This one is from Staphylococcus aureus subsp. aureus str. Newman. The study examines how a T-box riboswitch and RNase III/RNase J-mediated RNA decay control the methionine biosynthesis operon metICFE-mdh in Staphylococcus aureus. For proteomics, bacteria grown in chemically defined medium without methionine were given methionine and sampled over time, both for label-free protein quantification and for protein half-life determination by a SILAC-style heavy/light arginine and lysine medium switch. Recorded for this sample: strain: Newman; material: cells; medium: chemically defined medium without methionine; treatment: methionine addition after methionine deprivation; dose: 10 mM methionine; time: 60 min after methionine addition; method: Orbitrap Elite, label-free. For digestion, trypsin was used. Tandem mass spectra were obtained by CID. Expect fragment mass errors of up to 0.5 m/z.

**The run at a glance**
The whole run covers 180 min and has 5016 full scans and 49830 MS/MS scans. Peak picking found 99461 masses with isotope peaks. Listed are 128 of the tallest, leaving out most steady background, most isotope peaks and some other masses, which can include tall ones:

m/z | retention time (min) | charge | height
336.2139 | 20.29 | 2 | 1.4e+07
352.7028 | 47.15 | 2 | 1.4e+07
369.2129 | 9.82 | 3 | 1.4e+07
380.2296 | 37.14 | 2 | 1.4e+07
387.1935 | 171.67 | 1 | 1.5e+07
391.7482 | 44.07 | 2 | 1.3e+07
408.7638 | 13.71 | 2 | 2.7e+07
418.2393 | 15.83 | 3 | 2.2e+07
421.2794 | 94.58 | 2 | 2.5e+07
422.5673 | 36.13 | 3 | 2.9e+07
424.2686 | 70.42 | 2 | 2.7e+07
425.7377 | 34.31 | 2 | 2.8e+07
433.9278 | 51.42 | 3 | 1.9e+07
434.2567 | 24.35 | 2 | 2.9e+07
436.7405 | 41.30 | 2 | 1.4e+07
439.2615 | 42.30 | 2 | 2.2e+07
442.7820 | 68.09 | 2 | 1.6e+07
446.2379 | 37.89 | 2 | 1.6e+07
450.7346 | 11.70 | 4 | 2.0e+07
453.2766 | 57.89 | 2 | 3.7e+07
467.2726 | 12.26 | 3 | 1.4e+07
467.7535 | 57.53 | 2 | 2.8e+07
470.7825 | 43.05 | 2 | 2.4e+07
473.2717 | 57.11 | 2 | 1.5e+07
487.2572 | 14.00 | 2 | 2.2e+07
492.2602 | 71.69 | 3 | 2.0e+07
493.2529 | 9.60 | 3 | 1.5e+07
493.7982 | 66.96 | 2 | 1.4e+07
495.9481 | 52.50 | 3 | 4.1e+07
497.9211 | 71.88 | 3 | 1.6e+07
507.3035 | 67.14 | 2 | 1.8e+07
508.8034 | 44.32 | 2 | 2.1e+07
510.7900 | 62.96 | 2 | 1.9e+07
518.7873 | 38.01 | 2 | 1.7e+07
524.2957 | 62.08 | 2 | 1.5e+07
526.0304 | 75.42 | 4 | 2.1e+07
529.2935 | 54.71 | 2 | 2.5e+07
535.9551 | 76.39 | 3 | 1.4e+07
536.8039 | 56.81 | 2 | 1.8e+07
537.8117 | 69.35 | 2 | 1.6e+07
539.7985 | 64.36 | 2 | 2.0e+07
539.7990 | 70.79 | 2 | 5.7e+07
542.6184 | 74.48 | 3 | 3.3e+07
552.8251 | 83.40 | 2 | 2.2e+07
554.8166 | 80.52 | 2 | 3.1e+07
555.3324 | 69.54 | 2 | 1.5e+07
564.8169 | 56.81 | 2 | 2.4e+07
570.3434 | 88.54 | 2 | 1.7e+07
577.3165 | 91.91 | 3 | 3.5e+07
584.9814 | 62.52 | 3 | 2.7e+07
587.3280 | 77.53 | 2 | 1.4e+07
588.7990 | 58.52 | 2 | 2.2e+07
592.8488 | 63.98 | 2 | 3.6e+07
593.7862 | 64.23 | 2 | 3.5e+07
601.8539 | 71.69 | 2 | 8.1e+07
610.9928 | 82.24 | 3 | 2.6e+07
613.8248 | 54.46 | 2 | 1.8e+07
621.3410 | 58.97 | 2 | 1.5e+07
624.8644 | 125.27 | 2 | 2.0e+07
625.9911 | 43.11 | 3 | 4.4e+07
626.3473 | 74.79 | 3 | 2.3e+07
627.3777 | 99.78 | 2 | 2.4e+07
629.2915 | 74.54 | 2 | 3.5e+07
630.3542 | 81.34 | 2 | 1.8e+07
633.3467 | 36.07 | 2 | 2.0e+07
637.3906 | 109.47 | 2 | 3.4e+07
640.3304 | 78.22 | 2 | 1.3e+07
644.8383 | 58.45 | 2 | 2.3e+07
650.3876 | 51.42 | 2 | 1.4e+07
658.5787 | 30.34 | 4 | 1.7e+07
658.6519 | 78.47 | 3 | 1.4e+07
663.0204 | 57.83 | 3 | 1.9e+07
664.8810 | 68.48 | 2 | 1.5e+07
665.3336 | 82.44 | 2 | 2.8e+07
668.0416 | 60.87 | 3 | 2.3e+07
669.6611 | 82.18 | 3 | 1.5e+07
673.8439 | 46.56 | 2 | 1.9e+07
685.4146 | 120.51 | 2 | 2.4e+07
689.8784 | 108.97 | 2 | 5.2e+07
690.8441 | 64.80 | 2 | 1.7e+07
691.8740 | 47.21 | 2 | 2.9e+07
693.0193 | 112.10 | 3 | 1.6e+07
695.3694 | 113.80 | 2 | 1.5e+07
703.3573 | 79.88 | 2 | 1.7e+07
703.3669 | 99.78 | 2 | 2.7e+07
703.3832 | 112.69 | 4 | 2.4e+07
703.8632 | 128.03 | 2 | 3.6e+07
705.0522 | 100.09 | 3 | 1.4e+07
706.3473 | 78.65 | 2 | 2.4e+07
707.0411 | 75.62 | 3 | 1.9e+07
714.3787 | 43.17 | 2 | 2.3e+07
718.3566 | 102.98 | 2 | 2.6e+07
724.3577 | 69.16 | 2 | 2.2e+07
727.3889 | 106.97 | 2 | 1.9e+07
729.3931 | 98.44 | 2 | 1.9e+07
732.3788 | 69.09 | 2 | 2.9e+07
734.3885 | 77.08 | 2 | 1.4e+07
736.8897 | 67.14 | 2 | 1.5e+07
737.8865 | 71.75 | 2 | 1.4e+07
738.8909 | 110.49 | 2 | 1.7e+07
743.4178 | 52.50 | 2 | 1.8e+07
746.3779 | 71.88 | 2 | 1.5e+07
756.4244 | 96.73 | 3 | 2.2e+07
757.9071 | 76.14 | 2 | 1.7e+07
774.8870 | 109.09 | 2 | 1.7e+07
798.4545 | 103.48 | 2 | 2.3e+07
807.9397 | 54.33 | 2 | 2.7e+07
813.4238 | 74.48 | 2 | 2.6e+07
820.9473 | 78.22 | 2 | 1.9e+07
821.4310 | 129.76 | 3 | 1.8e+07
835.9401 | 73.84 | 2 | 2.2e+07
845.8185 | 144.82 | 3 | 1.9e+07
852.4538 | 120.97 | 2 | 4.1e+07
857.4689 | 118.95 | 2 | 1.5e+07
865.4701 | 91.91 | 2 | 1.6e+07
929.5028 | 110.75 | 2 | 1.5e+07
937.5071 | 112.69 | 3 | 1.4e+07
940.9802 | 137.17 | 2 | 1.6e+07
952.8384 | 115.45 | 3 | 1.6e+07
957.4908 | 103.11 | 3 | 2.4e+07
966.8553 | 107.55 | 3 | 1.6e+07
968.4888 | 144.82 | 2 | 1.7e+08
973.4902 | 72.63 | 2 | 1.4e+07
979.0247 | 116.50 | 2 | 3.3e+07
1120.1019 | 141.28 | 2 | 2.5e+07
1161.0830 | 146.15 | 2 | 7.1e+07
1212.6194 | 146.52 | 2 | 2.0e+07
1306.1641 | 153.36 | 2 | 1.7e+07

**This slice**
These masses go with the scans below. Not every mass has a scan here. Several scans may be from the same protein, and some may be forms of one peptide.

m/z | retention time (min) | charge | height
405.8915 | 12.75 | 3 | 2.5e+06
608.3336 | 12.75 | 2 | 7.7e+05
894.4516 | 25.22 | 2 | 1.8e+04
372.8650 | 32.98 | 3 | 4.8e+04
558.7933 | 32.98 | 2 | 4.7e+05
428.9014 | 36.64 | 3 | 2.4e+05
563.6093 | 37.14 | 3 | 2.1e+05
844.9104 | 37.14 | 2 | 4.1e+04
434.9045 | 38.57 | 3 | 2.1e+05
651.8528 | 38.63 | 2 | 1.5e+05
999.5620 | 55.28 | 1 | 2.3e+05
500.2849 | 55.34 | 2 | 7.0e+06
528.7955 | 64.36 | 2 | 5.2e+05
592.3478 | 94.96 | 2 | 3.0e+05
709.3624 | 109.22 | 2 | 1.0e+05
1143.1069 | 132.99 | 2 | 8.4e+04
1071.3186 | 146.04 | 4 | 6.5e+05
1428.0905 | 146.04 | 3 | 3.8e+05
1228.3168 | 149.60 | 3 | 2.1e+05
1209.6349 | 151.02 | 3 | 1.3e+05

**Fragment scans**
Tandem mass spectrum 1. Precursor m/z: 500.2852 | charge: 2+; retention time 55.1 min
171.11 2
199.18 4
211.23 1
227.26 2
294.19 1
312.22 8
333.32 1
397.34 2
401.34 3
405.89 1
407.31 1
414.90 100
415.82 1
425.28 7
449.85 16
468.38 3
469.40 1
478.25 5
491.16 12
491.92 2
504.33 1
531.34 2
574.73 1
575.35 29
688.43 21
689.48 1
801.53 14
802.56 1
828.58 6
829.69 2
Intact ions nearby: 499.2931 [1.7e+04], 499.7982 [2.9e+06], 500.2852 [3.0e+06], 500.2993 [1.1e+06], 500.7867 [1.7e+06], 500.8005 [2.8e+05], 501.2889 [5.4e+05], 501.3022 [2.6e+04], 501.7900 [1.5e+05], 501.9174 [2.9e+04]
Putative peptide: TPIIAGNWK
Probability correct: 99%
From: Triosephosphate isomerase (tpiA, A6QF83)
Matched peaks: b2 = 199.18 | b3 = 312.22 | y7++ = 401.34 | b4 = 425.28 | y8++ = 449.85 | a5 = 468.38 | b5-H2O = 478.25 | parent-H2O++ = 491.16 | y5 = 575.35 | y6 = 688.43 | y6 M+1 = 689.48 | y7 = 801.53 | y7 M+1 = 802.56

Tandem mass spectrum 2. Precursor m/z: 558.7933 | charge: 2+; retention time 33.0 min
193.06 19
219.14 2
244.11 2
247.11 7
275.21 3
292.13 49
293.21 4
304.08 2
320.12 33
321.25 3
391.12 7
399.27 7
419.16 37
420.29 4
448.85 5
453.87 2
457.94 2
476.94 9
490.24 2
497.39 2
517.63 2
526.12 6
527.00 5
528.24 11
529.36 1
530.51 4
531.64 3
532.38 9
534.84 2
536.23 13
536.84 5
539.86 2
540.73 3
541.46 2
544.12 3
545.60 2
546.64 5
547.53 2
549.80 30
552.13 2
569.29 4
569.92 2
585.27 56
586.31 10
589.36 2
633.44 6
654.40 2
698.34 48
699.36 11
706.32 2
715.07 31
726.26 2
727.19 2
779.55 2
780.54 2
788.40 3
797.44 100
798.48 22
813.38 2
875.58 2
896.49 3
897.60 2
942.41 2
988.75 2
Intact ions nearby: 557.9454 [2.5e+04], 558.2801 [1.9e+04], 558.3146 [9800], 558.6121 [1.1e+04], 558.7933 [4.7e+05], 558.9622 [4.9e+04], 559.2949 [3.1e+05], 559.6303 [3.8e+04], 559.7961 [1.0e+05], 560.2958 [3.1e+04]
Putative peptide: (+57.02)-YVVIGHSER
Probability correct: 85%
From: Triosephosphate isomerase (tpiA, A6QF83)
Matched peaks: a1 = 193.06 | a2 = 292.13 | b2 = 320.12 | y3 = 391.12 | y7++ = 399.27 | b3 = 419.16 | b3 M+1 = 420.29 | y8++ = 448.85 | y4 = 528.24 | y4 M+1 = 529.36 | b4 = 532.38 | parent-H2O++ = 549.80 | y5 = 585.27 | y5 M+1 = 586.31 | b5 = 589.36 | y6 = 698.34 | y6 M+1 = 699.36 | y7 = 797.44 | y7 M+1 = 798.48 | b7 = 813.38 | y8 = 896.49 | y8 M+1 = 897.60 | b8 = 942.41

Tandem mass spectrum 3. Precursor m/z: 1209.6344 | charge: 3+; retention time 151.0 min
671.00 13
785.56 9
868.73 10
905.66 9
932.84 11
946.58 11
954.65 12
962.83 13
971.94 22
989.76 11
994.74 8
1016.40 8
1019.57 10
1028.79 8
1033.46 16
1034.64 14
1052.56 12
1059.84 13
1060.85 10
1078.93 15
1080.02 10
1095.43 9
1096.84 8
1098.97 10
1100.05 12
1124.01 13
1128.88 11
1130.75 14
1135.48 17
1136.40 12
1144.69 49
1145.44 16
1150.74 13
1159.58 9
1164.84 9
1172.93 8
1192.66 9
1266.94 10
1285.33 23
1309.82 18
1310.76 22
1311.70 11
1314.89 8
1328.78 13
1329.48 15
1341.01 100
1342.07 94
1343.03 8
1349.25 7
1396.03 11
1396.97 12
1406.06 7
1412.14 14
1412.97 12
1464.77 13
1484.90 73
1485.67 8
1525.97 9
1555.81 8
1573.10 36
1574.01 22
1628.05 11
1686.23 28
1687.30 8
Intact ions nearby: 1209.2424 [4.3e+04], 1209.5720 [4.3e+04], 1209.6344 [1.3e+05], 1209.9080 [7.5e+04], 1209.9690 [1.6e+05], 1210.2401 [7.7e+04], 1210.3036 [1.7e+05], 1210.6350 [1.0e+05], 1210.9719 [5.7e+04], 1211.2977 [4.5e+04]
Putative peptide: DFVN(+0.98)ALPTLPDSKEVESVIC(+57.02)APAIQLDALTTAVK
Probability correct: 20%
Competing matches: DFVNALPTLPDSKEVESVIC(+57.02)APAIQ(+0.98)LDALTTAVK (prob. 15%)
The site of the modification is ambiguous.
From: Triosephosphate isomerase (tpiA, A6QF83), if the peptide is right
Matched peaks, taking the likeliest candidate: b9-H2O = 954.65 | b19++ = 1028.79 | y10 = 1059.84 | y10 M+1 = 1060.85 | b21-H2O++ = 1135.48 | y11 = 1172.93 | b22++ = 1192.66 | y13 = 1341.01 | y13 M+1 = 1342.07 | y14 = 1412.14 | y14 M+1 = 1412.97 | b15 = 1628.05

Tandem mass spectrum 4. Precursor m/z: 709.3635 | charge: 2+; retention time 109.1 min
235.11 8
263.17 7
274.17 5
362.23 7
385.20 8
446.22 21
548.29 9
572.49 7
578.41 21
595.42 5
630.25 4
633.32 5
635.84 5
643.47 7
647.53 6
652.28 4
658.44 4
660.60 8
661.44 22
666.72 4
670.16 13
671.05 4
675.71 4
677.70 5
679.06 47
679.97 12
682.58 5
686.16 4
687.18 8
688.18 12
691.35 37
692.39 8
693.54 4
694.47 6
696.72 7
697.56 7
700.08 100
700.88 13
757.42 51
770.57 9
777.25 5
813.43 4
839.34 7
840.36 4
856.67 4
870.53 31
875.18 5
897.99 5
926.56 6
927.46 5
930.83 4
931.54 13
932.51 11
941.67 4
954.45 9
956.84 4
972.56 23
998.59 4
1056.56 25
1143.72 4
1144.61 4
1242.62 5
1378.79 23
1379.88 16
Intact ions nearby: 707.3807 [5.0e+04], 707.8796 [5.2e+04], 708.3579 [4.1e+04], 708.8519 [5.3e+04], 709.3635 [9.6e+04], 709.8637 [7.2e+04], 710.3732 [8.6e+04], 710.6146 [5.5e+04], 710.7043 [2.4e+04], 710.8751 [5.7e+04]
Putative peptide: DFVN(+0.98)ALPTLPDSK
Probability correct: 99%
From: Triosephosphate isomerase (tpiA, A6QF83)
Matched peaks: a2 = 235.11 | b2 = 263.17 | b3 = 362.23 | y4 = 446.22 | b5 = 548.29 | y11++ = 578.41 | a6 = 633.32 | b6 = 661.44 | parent-H2O++ = 700.08 | y7 = 757.42 | y8 = 870.53 | y9 = 941.67 | b9-H2O = 954.45 | b9 = 972.56 | y10 = 1056.56

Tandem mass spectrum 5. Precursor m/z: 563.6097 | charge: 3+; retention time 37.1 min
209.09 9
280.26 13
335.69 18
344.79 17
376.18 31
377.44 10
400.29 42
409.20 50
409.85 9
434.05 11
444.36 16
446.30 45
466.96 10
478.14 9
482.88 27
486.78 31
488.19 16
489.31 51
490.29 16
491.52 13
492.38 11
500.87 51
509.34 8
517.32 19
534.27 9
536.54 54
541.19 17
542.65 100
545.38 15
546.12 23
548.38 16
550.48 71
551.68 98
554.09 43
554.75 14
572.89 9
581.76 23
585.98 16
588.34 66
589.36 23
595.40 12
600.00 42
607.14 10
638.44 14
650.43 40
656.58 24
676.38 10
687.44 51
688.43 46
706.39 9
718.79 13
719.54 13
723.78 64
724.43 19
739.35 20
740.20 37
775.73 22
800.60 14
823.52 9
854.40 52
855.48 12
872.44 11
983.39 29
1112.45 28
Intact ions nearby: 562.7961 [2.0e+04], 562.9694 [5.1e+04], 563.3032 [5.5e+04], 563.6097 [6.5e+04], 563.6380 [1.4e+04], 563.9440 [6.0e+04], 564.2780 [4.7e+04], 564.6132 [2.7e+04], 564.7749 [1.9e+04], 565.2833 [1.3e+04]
Putative peptide: ELFHETDEEINK(+57.02)K
Probability correct: 65%
Competing matches: ELFHETDEEINKK(+57.02) (prob. 5%)
The site of the modification is ambiguous.
From: Triosephosphate isomerase (tpiA, A6QF83), if the peptide is right
Matched peaks, taking the likeliest candidate: y4++ = 280.26 | y5++ = 344.79 | y6++ = 409.20 | y10+++ = 434.05 | y3 = 446.30 | y7++ = 466.96 | y8++ = 517.32 | y9++ = 581.76 | y10++ = 650.43 | y11++ = 723.78 | b6-H2O = 739.35 | b7 = 872.44 | b8-H2O = 983.39 | b9-H2O = 1112.45

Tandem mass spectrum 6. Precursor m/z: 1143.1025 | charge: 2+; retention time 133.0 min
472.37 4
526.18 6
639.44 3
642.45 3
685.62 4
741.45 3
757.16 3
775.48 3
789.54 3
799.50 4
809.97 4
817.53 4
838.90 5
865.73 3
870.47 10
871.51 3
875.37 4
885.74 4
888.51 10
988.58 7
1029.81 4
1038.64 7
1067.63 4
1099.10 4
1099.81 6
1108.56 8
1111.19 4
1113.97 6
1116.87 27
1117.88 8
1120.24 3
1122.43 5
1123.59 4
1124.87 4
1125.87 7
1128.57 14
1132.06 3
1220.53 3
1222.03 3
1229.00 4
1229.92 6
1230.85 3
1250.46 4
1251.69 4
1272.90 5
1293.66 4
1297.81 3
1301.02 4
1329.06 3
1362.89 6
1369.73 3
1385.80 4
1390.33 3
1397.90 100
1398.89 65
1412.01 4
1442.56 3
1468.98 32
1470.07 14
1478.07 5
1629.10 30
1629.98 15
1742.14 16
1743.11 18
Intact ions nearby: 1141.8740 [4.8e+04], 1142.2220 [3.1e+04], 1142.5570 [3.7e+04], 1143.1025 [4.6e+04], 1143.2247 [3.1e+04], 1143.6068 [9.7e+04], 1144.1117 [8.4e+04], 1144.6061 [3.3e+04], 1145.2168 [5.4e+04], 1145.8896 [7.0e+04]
Putative peptide: EVESVIC(+57.02)APAIQLD(+57.02)ALTTAVK
Probability correct: 30%
From: Triosephosphate isomerase (tpiA, A6QF83), if the peptide is right
Matched peaks: b6-H2O = 639.44 | y7-H2O = 685.62 | a7 = 789.54 | b7-H2O = 799.50 | b7 = 817.53 | b8-H2O = 870.47 | b8-H2O M+1 = 871.51 | b8 = 888.51 | y9 = 988.58 | b10-H2O = 1038.64 | y10-NH3 = 1099.81 | y10 = 1116.87 | y10 M+1 = 1117.88 | y11 = 1229.92 | y11 M+1 = 1230.85 | b12 = 1297.81 | y12 = 1301.02 | y13 = 1397.90 | y13 M+1 = 1398.89 | y14 = 1468.98 | y14 M+1 = 1470.07 | y15 = 1629.10 | y15 M+1 = 1629.98 | y16 = 1742.14 | y16 M+1 = 1743.11

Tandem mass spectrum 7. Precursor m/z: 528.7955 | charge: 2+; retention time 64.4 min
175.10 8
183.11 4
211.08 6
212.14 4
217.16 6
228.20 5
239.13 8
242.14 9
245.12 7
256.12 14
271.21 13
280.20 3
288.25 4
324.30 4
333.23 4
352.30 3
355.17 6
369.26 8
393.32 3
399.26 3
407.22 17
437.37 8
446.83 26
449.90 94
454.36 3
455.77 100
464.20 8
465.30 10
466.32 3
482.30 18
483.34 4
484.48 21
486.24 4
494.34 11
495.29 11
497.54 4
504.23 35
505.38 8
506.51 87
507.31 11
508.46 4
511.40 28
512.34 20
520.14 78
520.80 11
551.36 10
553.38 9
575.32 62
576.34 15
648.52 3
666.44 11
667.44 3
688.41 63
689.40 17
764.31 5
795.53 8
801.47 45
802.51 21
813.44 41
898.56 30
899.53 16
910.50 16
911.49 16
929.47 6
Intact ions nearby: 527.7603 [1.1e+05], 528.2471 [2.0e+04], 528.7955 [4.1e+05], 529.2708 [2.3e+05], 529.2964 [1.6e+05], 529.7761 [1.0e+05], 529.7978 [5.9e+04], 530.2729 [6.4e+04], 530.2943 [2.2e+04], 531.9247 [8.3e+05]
Relative to scan 1, this peptide measures about 57.02 Da heavier. Recurring here: scan 1's y5, y6, y7 and y8++. Moved by the same mass: scan 1's b2 to 256.12, b3 to 369.26, b4 to 482.30.
Putative peptide: (+57.02)-TPIIAGNWK
Probability correct: 50%
From: Triosephosphate isomerase (tpiA, A6QF83), if the peptide is right
Matched peaks: a2 = 228.20 | b2 = 256.12 | y5++ = 288.25 | y2 = 333.23 | b3 = 369.26 | y8++ = 449.90 | a4 = 454.36 | b4-H2O = 464.20 | b4 = 482.30 | b4 M+1 = 483.34 | y4-H2O = 486.24 | y4 = 504.23 | y4 M+1 = 505.38 | parent-H2O++ = 520.14 | b5 = 553.38 | y5 = 575.32 | y5 M+1 = 576.34 | y6 = 688.41 | y6 M+1 = 689.40 | y7 = 801.47 | y7 M+1 = 802.51 | y8 = 898.56 | y8 M+1 = 899.53 | b8 = 910.50

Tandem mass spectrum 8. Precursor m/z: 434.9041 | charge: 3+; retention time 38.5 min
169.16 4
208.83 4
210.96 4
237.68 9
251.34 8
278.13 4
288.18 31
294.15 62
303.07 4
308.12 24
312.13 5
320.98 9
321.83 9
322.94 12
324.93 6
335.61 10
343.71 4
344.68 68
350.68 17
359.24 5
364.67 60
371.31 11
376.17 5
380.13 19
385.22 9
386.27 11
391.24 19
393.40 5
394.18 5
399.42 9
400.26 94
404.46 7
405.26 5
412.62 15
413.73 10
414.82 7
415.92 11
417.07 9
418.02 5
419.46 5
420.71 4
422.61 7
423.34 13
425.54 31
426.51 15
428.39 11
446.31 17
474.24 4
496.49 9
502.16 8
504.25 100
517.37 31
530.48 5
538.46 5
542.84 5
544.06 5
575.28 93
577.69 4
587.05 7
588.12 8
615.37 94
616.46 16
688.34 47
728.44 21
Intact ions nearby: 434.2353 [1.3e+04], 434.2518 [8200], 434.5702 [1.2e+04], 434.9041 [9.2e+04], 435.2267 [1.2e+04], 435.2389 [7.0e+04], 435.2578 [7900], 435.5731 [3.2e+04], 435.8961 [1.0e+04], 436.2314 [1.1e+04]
Compared with scan 1, the neutral mass is about 303.13 Da heavier. Shared peaks include scan 1's y5 and y6. Shifted by that mass: that scan's b2 to 502.16 (b4 here), b3 to 615.37 (b5 here), b4 to 728.44 (b6 here).
Putative peptide: M(+15.99)RTPIIAGNWK
Probability correct: 99%
From: Triosephosphate isomerase (tpiA, A6QF83)
Matched peaks: y5++ = 288.18 | b5++ = 308.12 | y6++ = 344.68 | b6++ = 364.67 | b7-H2O++ = 391.24 | b7++ = 400.26 | b4 = 502.16 | y4 = 504.25 | y5 = 575.28 | b5 = 615.37 | b5 M+1 = 616.46 | y6 = 688.34 | b6 = 728.44

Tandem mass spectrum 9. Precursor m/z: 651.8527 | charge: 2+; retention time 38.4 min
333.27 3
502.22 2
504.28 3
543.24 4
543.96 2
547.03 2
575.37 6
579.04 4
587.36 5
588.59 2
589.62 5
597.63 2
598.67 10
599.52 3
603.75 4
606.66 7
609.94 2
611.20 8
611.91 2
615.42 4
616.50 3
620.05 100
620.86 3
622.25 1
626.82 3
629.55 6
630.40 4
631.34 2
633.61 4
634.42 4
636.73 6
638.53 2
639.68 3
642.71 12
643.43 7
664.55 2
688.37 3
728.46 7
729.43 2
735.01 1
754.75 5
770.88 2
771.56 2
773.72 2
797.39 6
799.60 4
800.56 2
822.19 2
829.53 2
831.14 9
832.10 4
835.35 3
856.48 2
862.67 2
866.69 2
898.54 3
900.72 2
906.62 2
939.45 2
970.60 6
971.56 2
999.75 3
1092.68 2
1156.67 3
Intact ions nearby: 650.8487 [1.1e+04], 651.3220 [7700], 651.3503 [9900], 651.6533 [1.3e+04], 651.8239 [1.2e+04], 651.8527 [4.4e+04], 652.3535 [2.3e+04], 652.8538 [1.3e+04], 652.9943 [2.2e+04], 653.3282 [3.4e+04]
The same neutral mass as scan 8, in a different charge state and at about the same time. Recurring here: scan 8's b5, b6, y4, y5 and y6.
Putative peptide: M(+15.99)RTPIIAGNWK
Probability correct: 99%
From: Triosephosphate isomerase (tpiA, A6QF83)
Matched peaks: y2 = 333.27 | y4 = 504.28 | y5 = 575.37 | a5 = 587.36 | b5 = 615.42 | parent-H2O++ = 642.71 | y6 = 688.37 | b6 = 728.46 | b6 M+1 = 729.43 | b7 = 799.60 | b7 M+1 = 800.56 | b8 = 856.48 | y8 = 898.54 | b9 = 970.60 | b9 M+1 = 971.56 | y9 = 999.75 | b10 = 1156.67

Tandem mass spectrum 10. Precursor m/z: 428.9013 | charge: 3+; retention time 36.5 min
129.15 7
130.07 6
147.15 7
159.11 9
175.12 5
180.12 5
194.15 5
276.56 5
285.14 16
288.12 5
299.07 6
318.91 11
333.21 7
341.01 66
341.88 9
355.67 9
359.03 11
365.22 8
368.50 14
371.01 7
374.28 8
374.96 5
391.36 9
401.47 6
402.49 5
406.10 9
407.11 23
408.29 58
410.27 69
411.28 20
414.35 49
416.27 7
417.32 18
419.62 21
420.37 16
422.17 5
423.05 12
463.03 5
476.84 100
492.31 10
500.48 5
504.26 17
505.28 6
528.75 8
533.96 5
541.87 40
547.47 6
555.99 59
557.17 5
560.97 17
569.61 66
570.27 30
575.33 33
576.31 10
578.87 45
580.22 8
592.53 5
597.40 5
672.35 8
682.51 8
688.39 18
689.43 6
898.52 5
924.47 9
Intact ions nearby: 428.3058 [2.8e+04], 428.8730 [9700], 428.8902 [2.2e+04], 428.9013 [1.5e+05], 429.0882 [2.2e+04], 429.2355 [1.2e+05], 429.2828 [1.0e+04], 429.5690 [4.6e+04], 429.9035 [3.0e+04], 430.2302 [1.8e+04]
Against scan 8, the neutral mass is about 18.01 Da lighter. Recurring here: scan 8's y4, y5, y5++ and y6. Moved by the same mass, divided by the ion's charge: that scan's b5 to 597.40, b6++ to 355.67, b7++ to 391.36.
Putative peptide: M(+15.99)RT(-18.01)PIIAGNWK
Probability correct: 65%
Competing matches: MRT(-18.01)P(+15.99)IIAGNWK (prob. 25%)
The site of the modification is ambiguous.
From: Triosephosphate isomerase (tpiA, A6QF83)
Matched peaks, taking the likeliest candidate: y1-H2O = 129.15 | y1 = 147.15 | immonium W = 159.11 | b3++ = 194.15 | y5++ = 288.12 | y2 = 333.21 | b6++ = 355.67 | b7++ = 391.36 | y7++ = 401.47 | b8++ = 419.62 | parent-H2O+++ = 423.05 | b9++ = 476.84 | y4 = 504.26 | y4 M+1 = 505.28 | y10++ = 569.61 | b10++ = 570.27 | y5 = 575.33 | y5 M+1 = 576.31 | b5 = 597.40 | y6 = 688.39 | y6 M+1 = 689.43 | y8 = 898.52

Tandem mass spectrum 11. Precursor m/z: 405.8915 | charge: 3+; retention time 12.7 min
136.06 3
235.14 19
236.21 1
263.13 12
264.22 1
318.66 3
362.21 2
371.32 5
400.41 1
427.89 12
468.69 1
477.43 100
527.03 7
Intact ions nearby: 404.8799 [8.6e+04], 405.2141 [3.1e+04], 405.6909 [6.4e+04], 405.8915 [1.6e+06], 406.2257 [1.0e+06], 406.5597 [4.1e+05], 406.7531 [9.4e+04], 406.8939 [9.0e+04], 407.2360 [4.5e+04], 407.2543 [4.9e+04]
Putative peptide: YVVIGHSERR
Probability correct: 90%
From: Triosephosphate isomerase (tpiA, A6QF83)
Matched peaks: a2 = 235.14 | b2 = 263.13 | y8+++ = 318.66 | b3 = 362.21 | y6++ = 371.32 | y7++ = 427.89 | y8++ = 477.43 | y9++ = 527.03

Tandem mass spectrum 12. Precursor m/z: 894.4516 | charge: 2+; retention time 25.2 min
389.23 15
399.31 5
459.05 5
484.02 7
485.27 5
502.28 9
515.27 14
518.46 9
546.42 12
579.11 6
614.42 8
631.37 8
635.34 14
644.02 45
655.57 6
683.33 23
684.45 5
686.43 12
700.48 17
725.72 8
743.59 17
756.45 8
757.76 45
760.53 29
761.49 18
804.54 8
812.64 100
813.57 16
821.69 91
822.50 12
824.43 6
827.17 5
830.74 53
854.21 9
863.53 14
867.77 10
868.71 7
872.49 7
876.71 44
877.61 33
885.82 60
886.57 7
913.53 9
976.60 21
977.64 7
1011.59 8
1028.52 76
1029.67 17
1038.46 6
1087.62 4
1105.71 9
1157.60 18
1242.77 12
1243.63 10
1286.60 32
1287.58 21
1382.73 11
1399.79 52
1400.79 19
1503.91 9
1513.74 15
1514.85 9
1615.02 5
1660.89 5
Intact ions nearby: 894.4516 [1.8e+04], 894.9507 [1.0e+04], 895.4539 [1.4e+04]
Putative peptide: RELFHETDEEINKK
Probability correct: 99%
From: Triosephosphate isomerase (tpiA, A6QF83)
Matched peaks: y3 = 389.23 | b3 = 399.31 | y4-NH3 = 485.27 | y4 = 502.28 | a4 = 518.46 | b4 = 546.42 | y5-NH3 = 614.42 | y5 = 631.37 | b10++ = 644.02 | a5 = 655.57 | b5 = 683.33 | b5 M+1 = 684.45 | y11-H2O++ = 686.43 | b11++ = 700.48 | b12++ = 757.76 | y6 = 760.53 | y6 M+1 = 761.49 | b6 or b13-H2O++ = 812.64 | b13++ = 821.69 | parent-H2O++ = 885.82 | b7 = 913.53 | y8 = 976.60 | y8 M+1 = 977.64 | b8-NH3 = 1011.59 | b8 = 1028.52 | b8 M+1 = 1029.67 | y9-H2O = 1087.62 | y9 = 1105.71 | b9 = 1157.60 | y10 = 1242.77 | y10 M+1 = 1243.63 | b10 = 1286.60 | b10 M+1 = 1287.58 | b11-NH3 = 1382.73 | b11 = 1399.79 | b11 M+1 = 1400.79 | b12 = 1513.74 | b12 M+1 = 1514.85

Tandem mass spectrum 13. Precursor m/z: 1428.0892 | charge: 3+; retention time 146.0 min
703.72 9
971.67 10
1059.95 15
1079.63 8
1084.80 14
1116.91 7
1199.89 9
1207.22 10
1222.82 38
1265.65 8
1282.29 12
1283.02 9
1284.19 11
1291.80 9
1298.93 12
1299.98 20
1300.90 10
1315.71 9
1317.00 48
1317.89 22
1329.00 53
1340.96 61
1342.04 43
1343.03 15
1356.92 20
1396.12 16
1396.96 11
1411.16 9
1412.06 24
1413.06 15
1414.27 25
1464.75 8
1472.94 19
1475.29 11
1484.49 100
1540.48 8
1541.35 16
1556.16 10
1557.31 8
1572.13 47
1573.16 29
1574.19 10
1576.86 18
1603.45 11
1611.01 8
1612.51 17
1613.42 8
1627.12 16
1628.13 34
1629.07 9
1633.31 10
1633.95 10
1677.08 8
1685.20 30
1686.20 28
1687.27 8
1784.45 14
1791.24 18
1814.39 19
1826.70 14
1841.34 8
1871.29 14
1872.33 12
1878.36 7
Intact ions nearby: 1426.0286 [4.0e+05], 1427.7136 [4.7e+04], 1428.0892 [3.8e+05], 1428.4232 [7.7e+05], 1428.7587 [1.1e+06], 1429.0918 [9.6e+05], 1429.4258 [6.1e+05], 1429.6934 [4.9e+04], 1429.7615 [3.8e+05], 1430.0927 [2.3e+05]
Putative peptide: TVQEAKDFVNALPTLPDSKEVESVIC(+57.02)APAIQLDALTTAVK
Probability correct: 90%
From: Triosephosphate isomerase (tpiA, A6QF83)
Matched peaks: y7 = 703.72 | y10 = 1059.95 | b12-H2O = 1298.93 | b24++ or b12-NH3 = 1299.98 | b12 = 1317.00 | b12 M+1 = 1317.89 | y13 = 1340.96 | y13 M+1 = 1342.04 | y14 = 1412.06 | y14 M+1 = 1413.06 | y29++ = 1540.48 | b29++ = 1556.16 | y15 = 1572.13 | y15 M+1 = 1573.16 | b15-NH3 = 1611.01 | b30++ = 1612.51 | b15 = 1628.13 | b15 M+1 = 1629.07 | y31++ = 1633.31 | y16 = 1685.20 | y16 M+1 = 1686.20 | y18 = 1871.29 | y18 M+1 = 1872.33

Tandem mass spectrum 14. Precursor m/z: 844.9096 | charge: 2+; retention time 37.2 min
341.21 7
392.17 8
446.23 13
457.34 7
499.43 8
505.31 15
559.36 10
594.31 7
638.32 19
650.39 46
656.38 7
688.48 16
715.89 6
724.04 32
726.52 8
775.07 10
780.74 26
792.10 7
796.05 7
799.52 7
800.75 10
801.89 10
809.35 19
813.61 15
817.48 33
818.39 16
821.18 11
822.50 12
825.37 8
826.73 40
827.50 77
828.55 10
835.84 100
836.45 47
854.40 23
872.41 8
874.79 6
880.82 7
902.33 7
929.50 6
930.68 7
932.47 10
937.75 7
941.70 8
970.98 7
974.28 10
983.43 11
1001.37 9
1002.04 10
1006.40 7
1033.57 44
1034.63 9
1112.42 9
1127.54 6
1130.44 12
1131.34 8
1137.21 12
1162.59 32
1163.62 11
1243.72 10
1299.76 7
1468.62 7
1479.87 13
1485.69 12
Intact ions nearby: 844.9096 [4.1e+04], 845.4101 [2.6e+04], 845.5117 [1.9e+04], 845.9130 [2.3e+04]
Putative peptide: ELFHETDEEINK(+57.02)K
Probability correct: 40%
Competing matches: ELFHETDEEINKK(+57.02) (prob. 30%)
The site of the modification is ambiguous.
From: Triosephosphate isomerase (tpiA, A6QF83), if the peptide is right
Matched peaks, taking the likeliest candidate: y3 = 446.23 | a4 = 499.43 | y4 = 559.36 | b5-H2O = 638.32 | y10++ = 650.39 | b5 = 656.38 | y5 = 688.48 | y11++ = 724.04 | y12++ = 780.74 | y6-H2O = 799.52 | y6 = 817.48 | y6 M+1 = 818.39 | parent-H2O++ = 835.84 | b7-H2O = 854.40 | b7 = 872.41 | y7 = 932.47 | b8-H2O = 983.43 | b8 = 1001.37 | y8 = 1033.57 | y8 M+1 = 1034.63 | b9-H2O = 1112.42 | b9 = 1130.44 | b9 M+1 = 1131.34 | y9 = 1162.59 | y9 M+1 = 1163.62 | b10 = 1243.72 | y10 = 1299.76

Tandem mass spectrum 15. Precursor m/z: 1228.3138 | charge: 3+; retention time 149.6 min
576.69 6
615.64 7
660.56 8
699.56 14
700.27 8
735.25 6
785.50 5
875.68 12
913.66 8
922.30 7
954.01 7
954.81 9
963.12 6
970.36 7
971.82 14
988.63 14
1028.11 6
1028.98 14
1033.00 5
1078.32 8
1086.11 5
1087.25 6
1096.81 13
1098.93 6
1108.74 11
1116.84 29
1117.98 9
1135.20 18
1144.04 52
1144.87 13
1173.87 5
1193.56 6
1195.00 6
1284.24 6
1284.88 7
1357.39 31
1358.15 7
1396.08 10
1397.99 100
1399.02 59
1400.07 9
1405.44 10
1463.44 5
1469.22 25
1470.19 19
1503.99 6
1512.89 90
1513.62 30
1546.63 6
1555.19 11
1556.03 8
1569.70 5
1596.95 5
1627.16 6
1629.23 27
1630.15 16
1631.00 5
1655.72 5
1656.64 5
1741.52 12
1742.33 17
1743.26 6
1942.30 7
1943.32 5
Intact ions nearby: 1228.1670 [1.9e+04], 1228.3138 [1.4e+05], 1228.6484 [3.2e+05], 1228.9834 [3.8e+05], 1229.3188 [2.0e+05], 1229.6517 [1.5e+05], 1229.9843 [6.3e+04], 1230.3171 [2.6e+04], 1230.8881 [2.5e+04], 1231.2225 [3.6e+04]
Putative peptide: not identified

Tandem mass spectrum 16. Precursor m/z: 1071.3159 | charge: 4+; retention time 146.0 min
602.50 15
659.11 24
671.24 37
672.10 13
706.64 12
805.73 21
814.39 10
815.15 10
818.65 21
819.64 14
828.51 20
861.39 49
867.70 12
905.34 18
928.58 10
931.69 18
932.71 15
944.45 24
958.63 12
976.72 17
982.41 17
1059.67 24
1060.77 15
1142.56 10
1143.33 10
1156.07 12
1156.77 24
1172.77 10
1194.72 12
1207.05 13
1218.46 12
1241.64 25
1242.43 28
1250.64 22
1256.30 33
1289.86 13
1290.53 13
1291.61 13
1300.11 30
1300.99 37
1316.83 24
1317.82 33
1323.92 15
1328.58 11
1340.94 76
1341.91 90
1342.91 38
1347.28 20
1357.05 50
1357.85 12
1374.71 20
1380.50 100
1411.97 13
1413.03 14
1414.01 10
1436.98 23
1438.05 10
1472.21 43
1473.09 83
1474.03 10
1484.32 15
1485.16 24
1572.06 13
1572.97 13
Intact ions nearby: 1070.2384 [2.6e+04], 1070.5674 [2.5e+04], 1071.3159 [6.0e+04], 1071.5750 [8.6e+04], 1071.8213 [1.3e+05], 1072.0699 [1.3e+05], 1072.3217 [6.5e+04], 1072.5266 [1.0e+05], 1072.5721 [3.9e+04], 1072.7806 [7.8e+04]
The same neutral mass as scan 13, at another charge and at about the same time. Shared peaks include scan 13's b12, y10, y13, y14 and y15.
Putative peptide: TVQEAKDFVNALPTLPDSKEVESVIC(+57.02)APAIQLDALTTAVK
Probability correct: 90%
From: Triosephosphate isomerase (tpiA, A6QF83)
Matched peaks: b11++ = 602.50 | b12++ = 659.11 | y13++ = 671.24 | y14++ = 706.64 | y8 = 818.65 | y8 M+1 = 819.64 | y9 = 931.69 | y10 = 1059.67 | y10 M+1 = 1060.77 | b21++ = 1142.56 | y11 = 1172.77 | b22++ = 1207.05 | b24++ = 1300.11 | b12 = 1316.83 | y13-NH3 = 1323.92 | y25++ = 1328.58 | y13 = 1340.94 | y14 = 1411.97 | y14 M+1 = 1413.03 | b27++ = 1472.21 | y15 = 1572.06 | y15 M+1 = 1572.97

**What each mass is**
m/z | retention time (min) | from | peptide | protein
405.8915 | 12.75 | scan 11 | YVVIGHSERR | tpiA
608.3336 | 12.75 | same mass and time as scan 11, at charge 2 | YVVIGHSERR | tpiA
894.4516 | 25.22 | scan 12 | RELFHETDEEINKK | tpiA
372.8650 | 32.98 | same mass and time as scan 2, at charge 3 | (+57.02)-YVVIGHSER | tpiA
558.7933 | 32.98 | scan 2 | (+57.02)-YVVIGHSER | tpiA
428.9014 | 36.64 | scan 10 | M(+15.99)RT(-18.01)PIIAGNWK (site uncertain) | tpiA
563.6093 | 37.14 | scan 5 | ELFHETDEEINK(+57.02)K (uncertain) | tpiA, if the peptide is right
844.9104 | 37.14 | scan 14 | ELFHETDEEINK(+57.02)K (only a guess) | tpiA, if the peptide is right
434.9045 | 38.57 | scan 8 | M(+15.99)RTPIIAGNWK | tpiA
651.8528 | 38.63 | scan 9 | M(+15.99)RTPIIAGNWK | tpiA
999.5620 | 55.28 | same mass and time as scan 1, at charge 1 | TPIIAGNWK | tpiA
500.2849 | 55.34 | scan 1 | TPIIAGNWK | tpiA
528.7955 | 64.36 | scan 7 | (+57.02)-TPIIAGNWK (uncertain) | tpiA, if the peptide is right
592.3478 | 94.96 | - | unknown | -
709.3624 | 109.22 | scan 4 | DFVN(+0.98)ALPTLPDSK | tpiA
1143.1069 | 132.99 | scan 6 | EVESVIC(+57.02)APAIQLD(+57.02)ALTTAVK (only a guess) | tpiA, if the peptide is right
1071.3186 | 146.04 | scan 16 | TVQEAKDFVNALPTLPDSKEVESVIC(+57.02)APAIQLDALTTAVK | tpiA
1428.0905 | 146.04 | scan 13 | TVQEAKDFVNALPTLPDSKEVESVIC(+57.02)APAIQLDALTTAVK | tpiA
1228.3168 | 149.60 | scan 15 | unknown | -
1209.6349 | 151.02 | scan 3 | DFVN(+0.98)ALPTLPDSKEVESVIC(+57.02)APAIQLDALTTAVK (only a guess) | tpiA, if the peptide is right

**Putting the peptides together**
- Scans 1, 2, 4, 8, 9, 10, 11, 12, 13 and 16: 7 peptides of Triosephosphate isomerase (tpiA, A6QF83). These scans cover residues 1-11, 15-54 and 92-114 of its 253 residues. Scans 3, 5, 6, 7 and 14 may belong here too.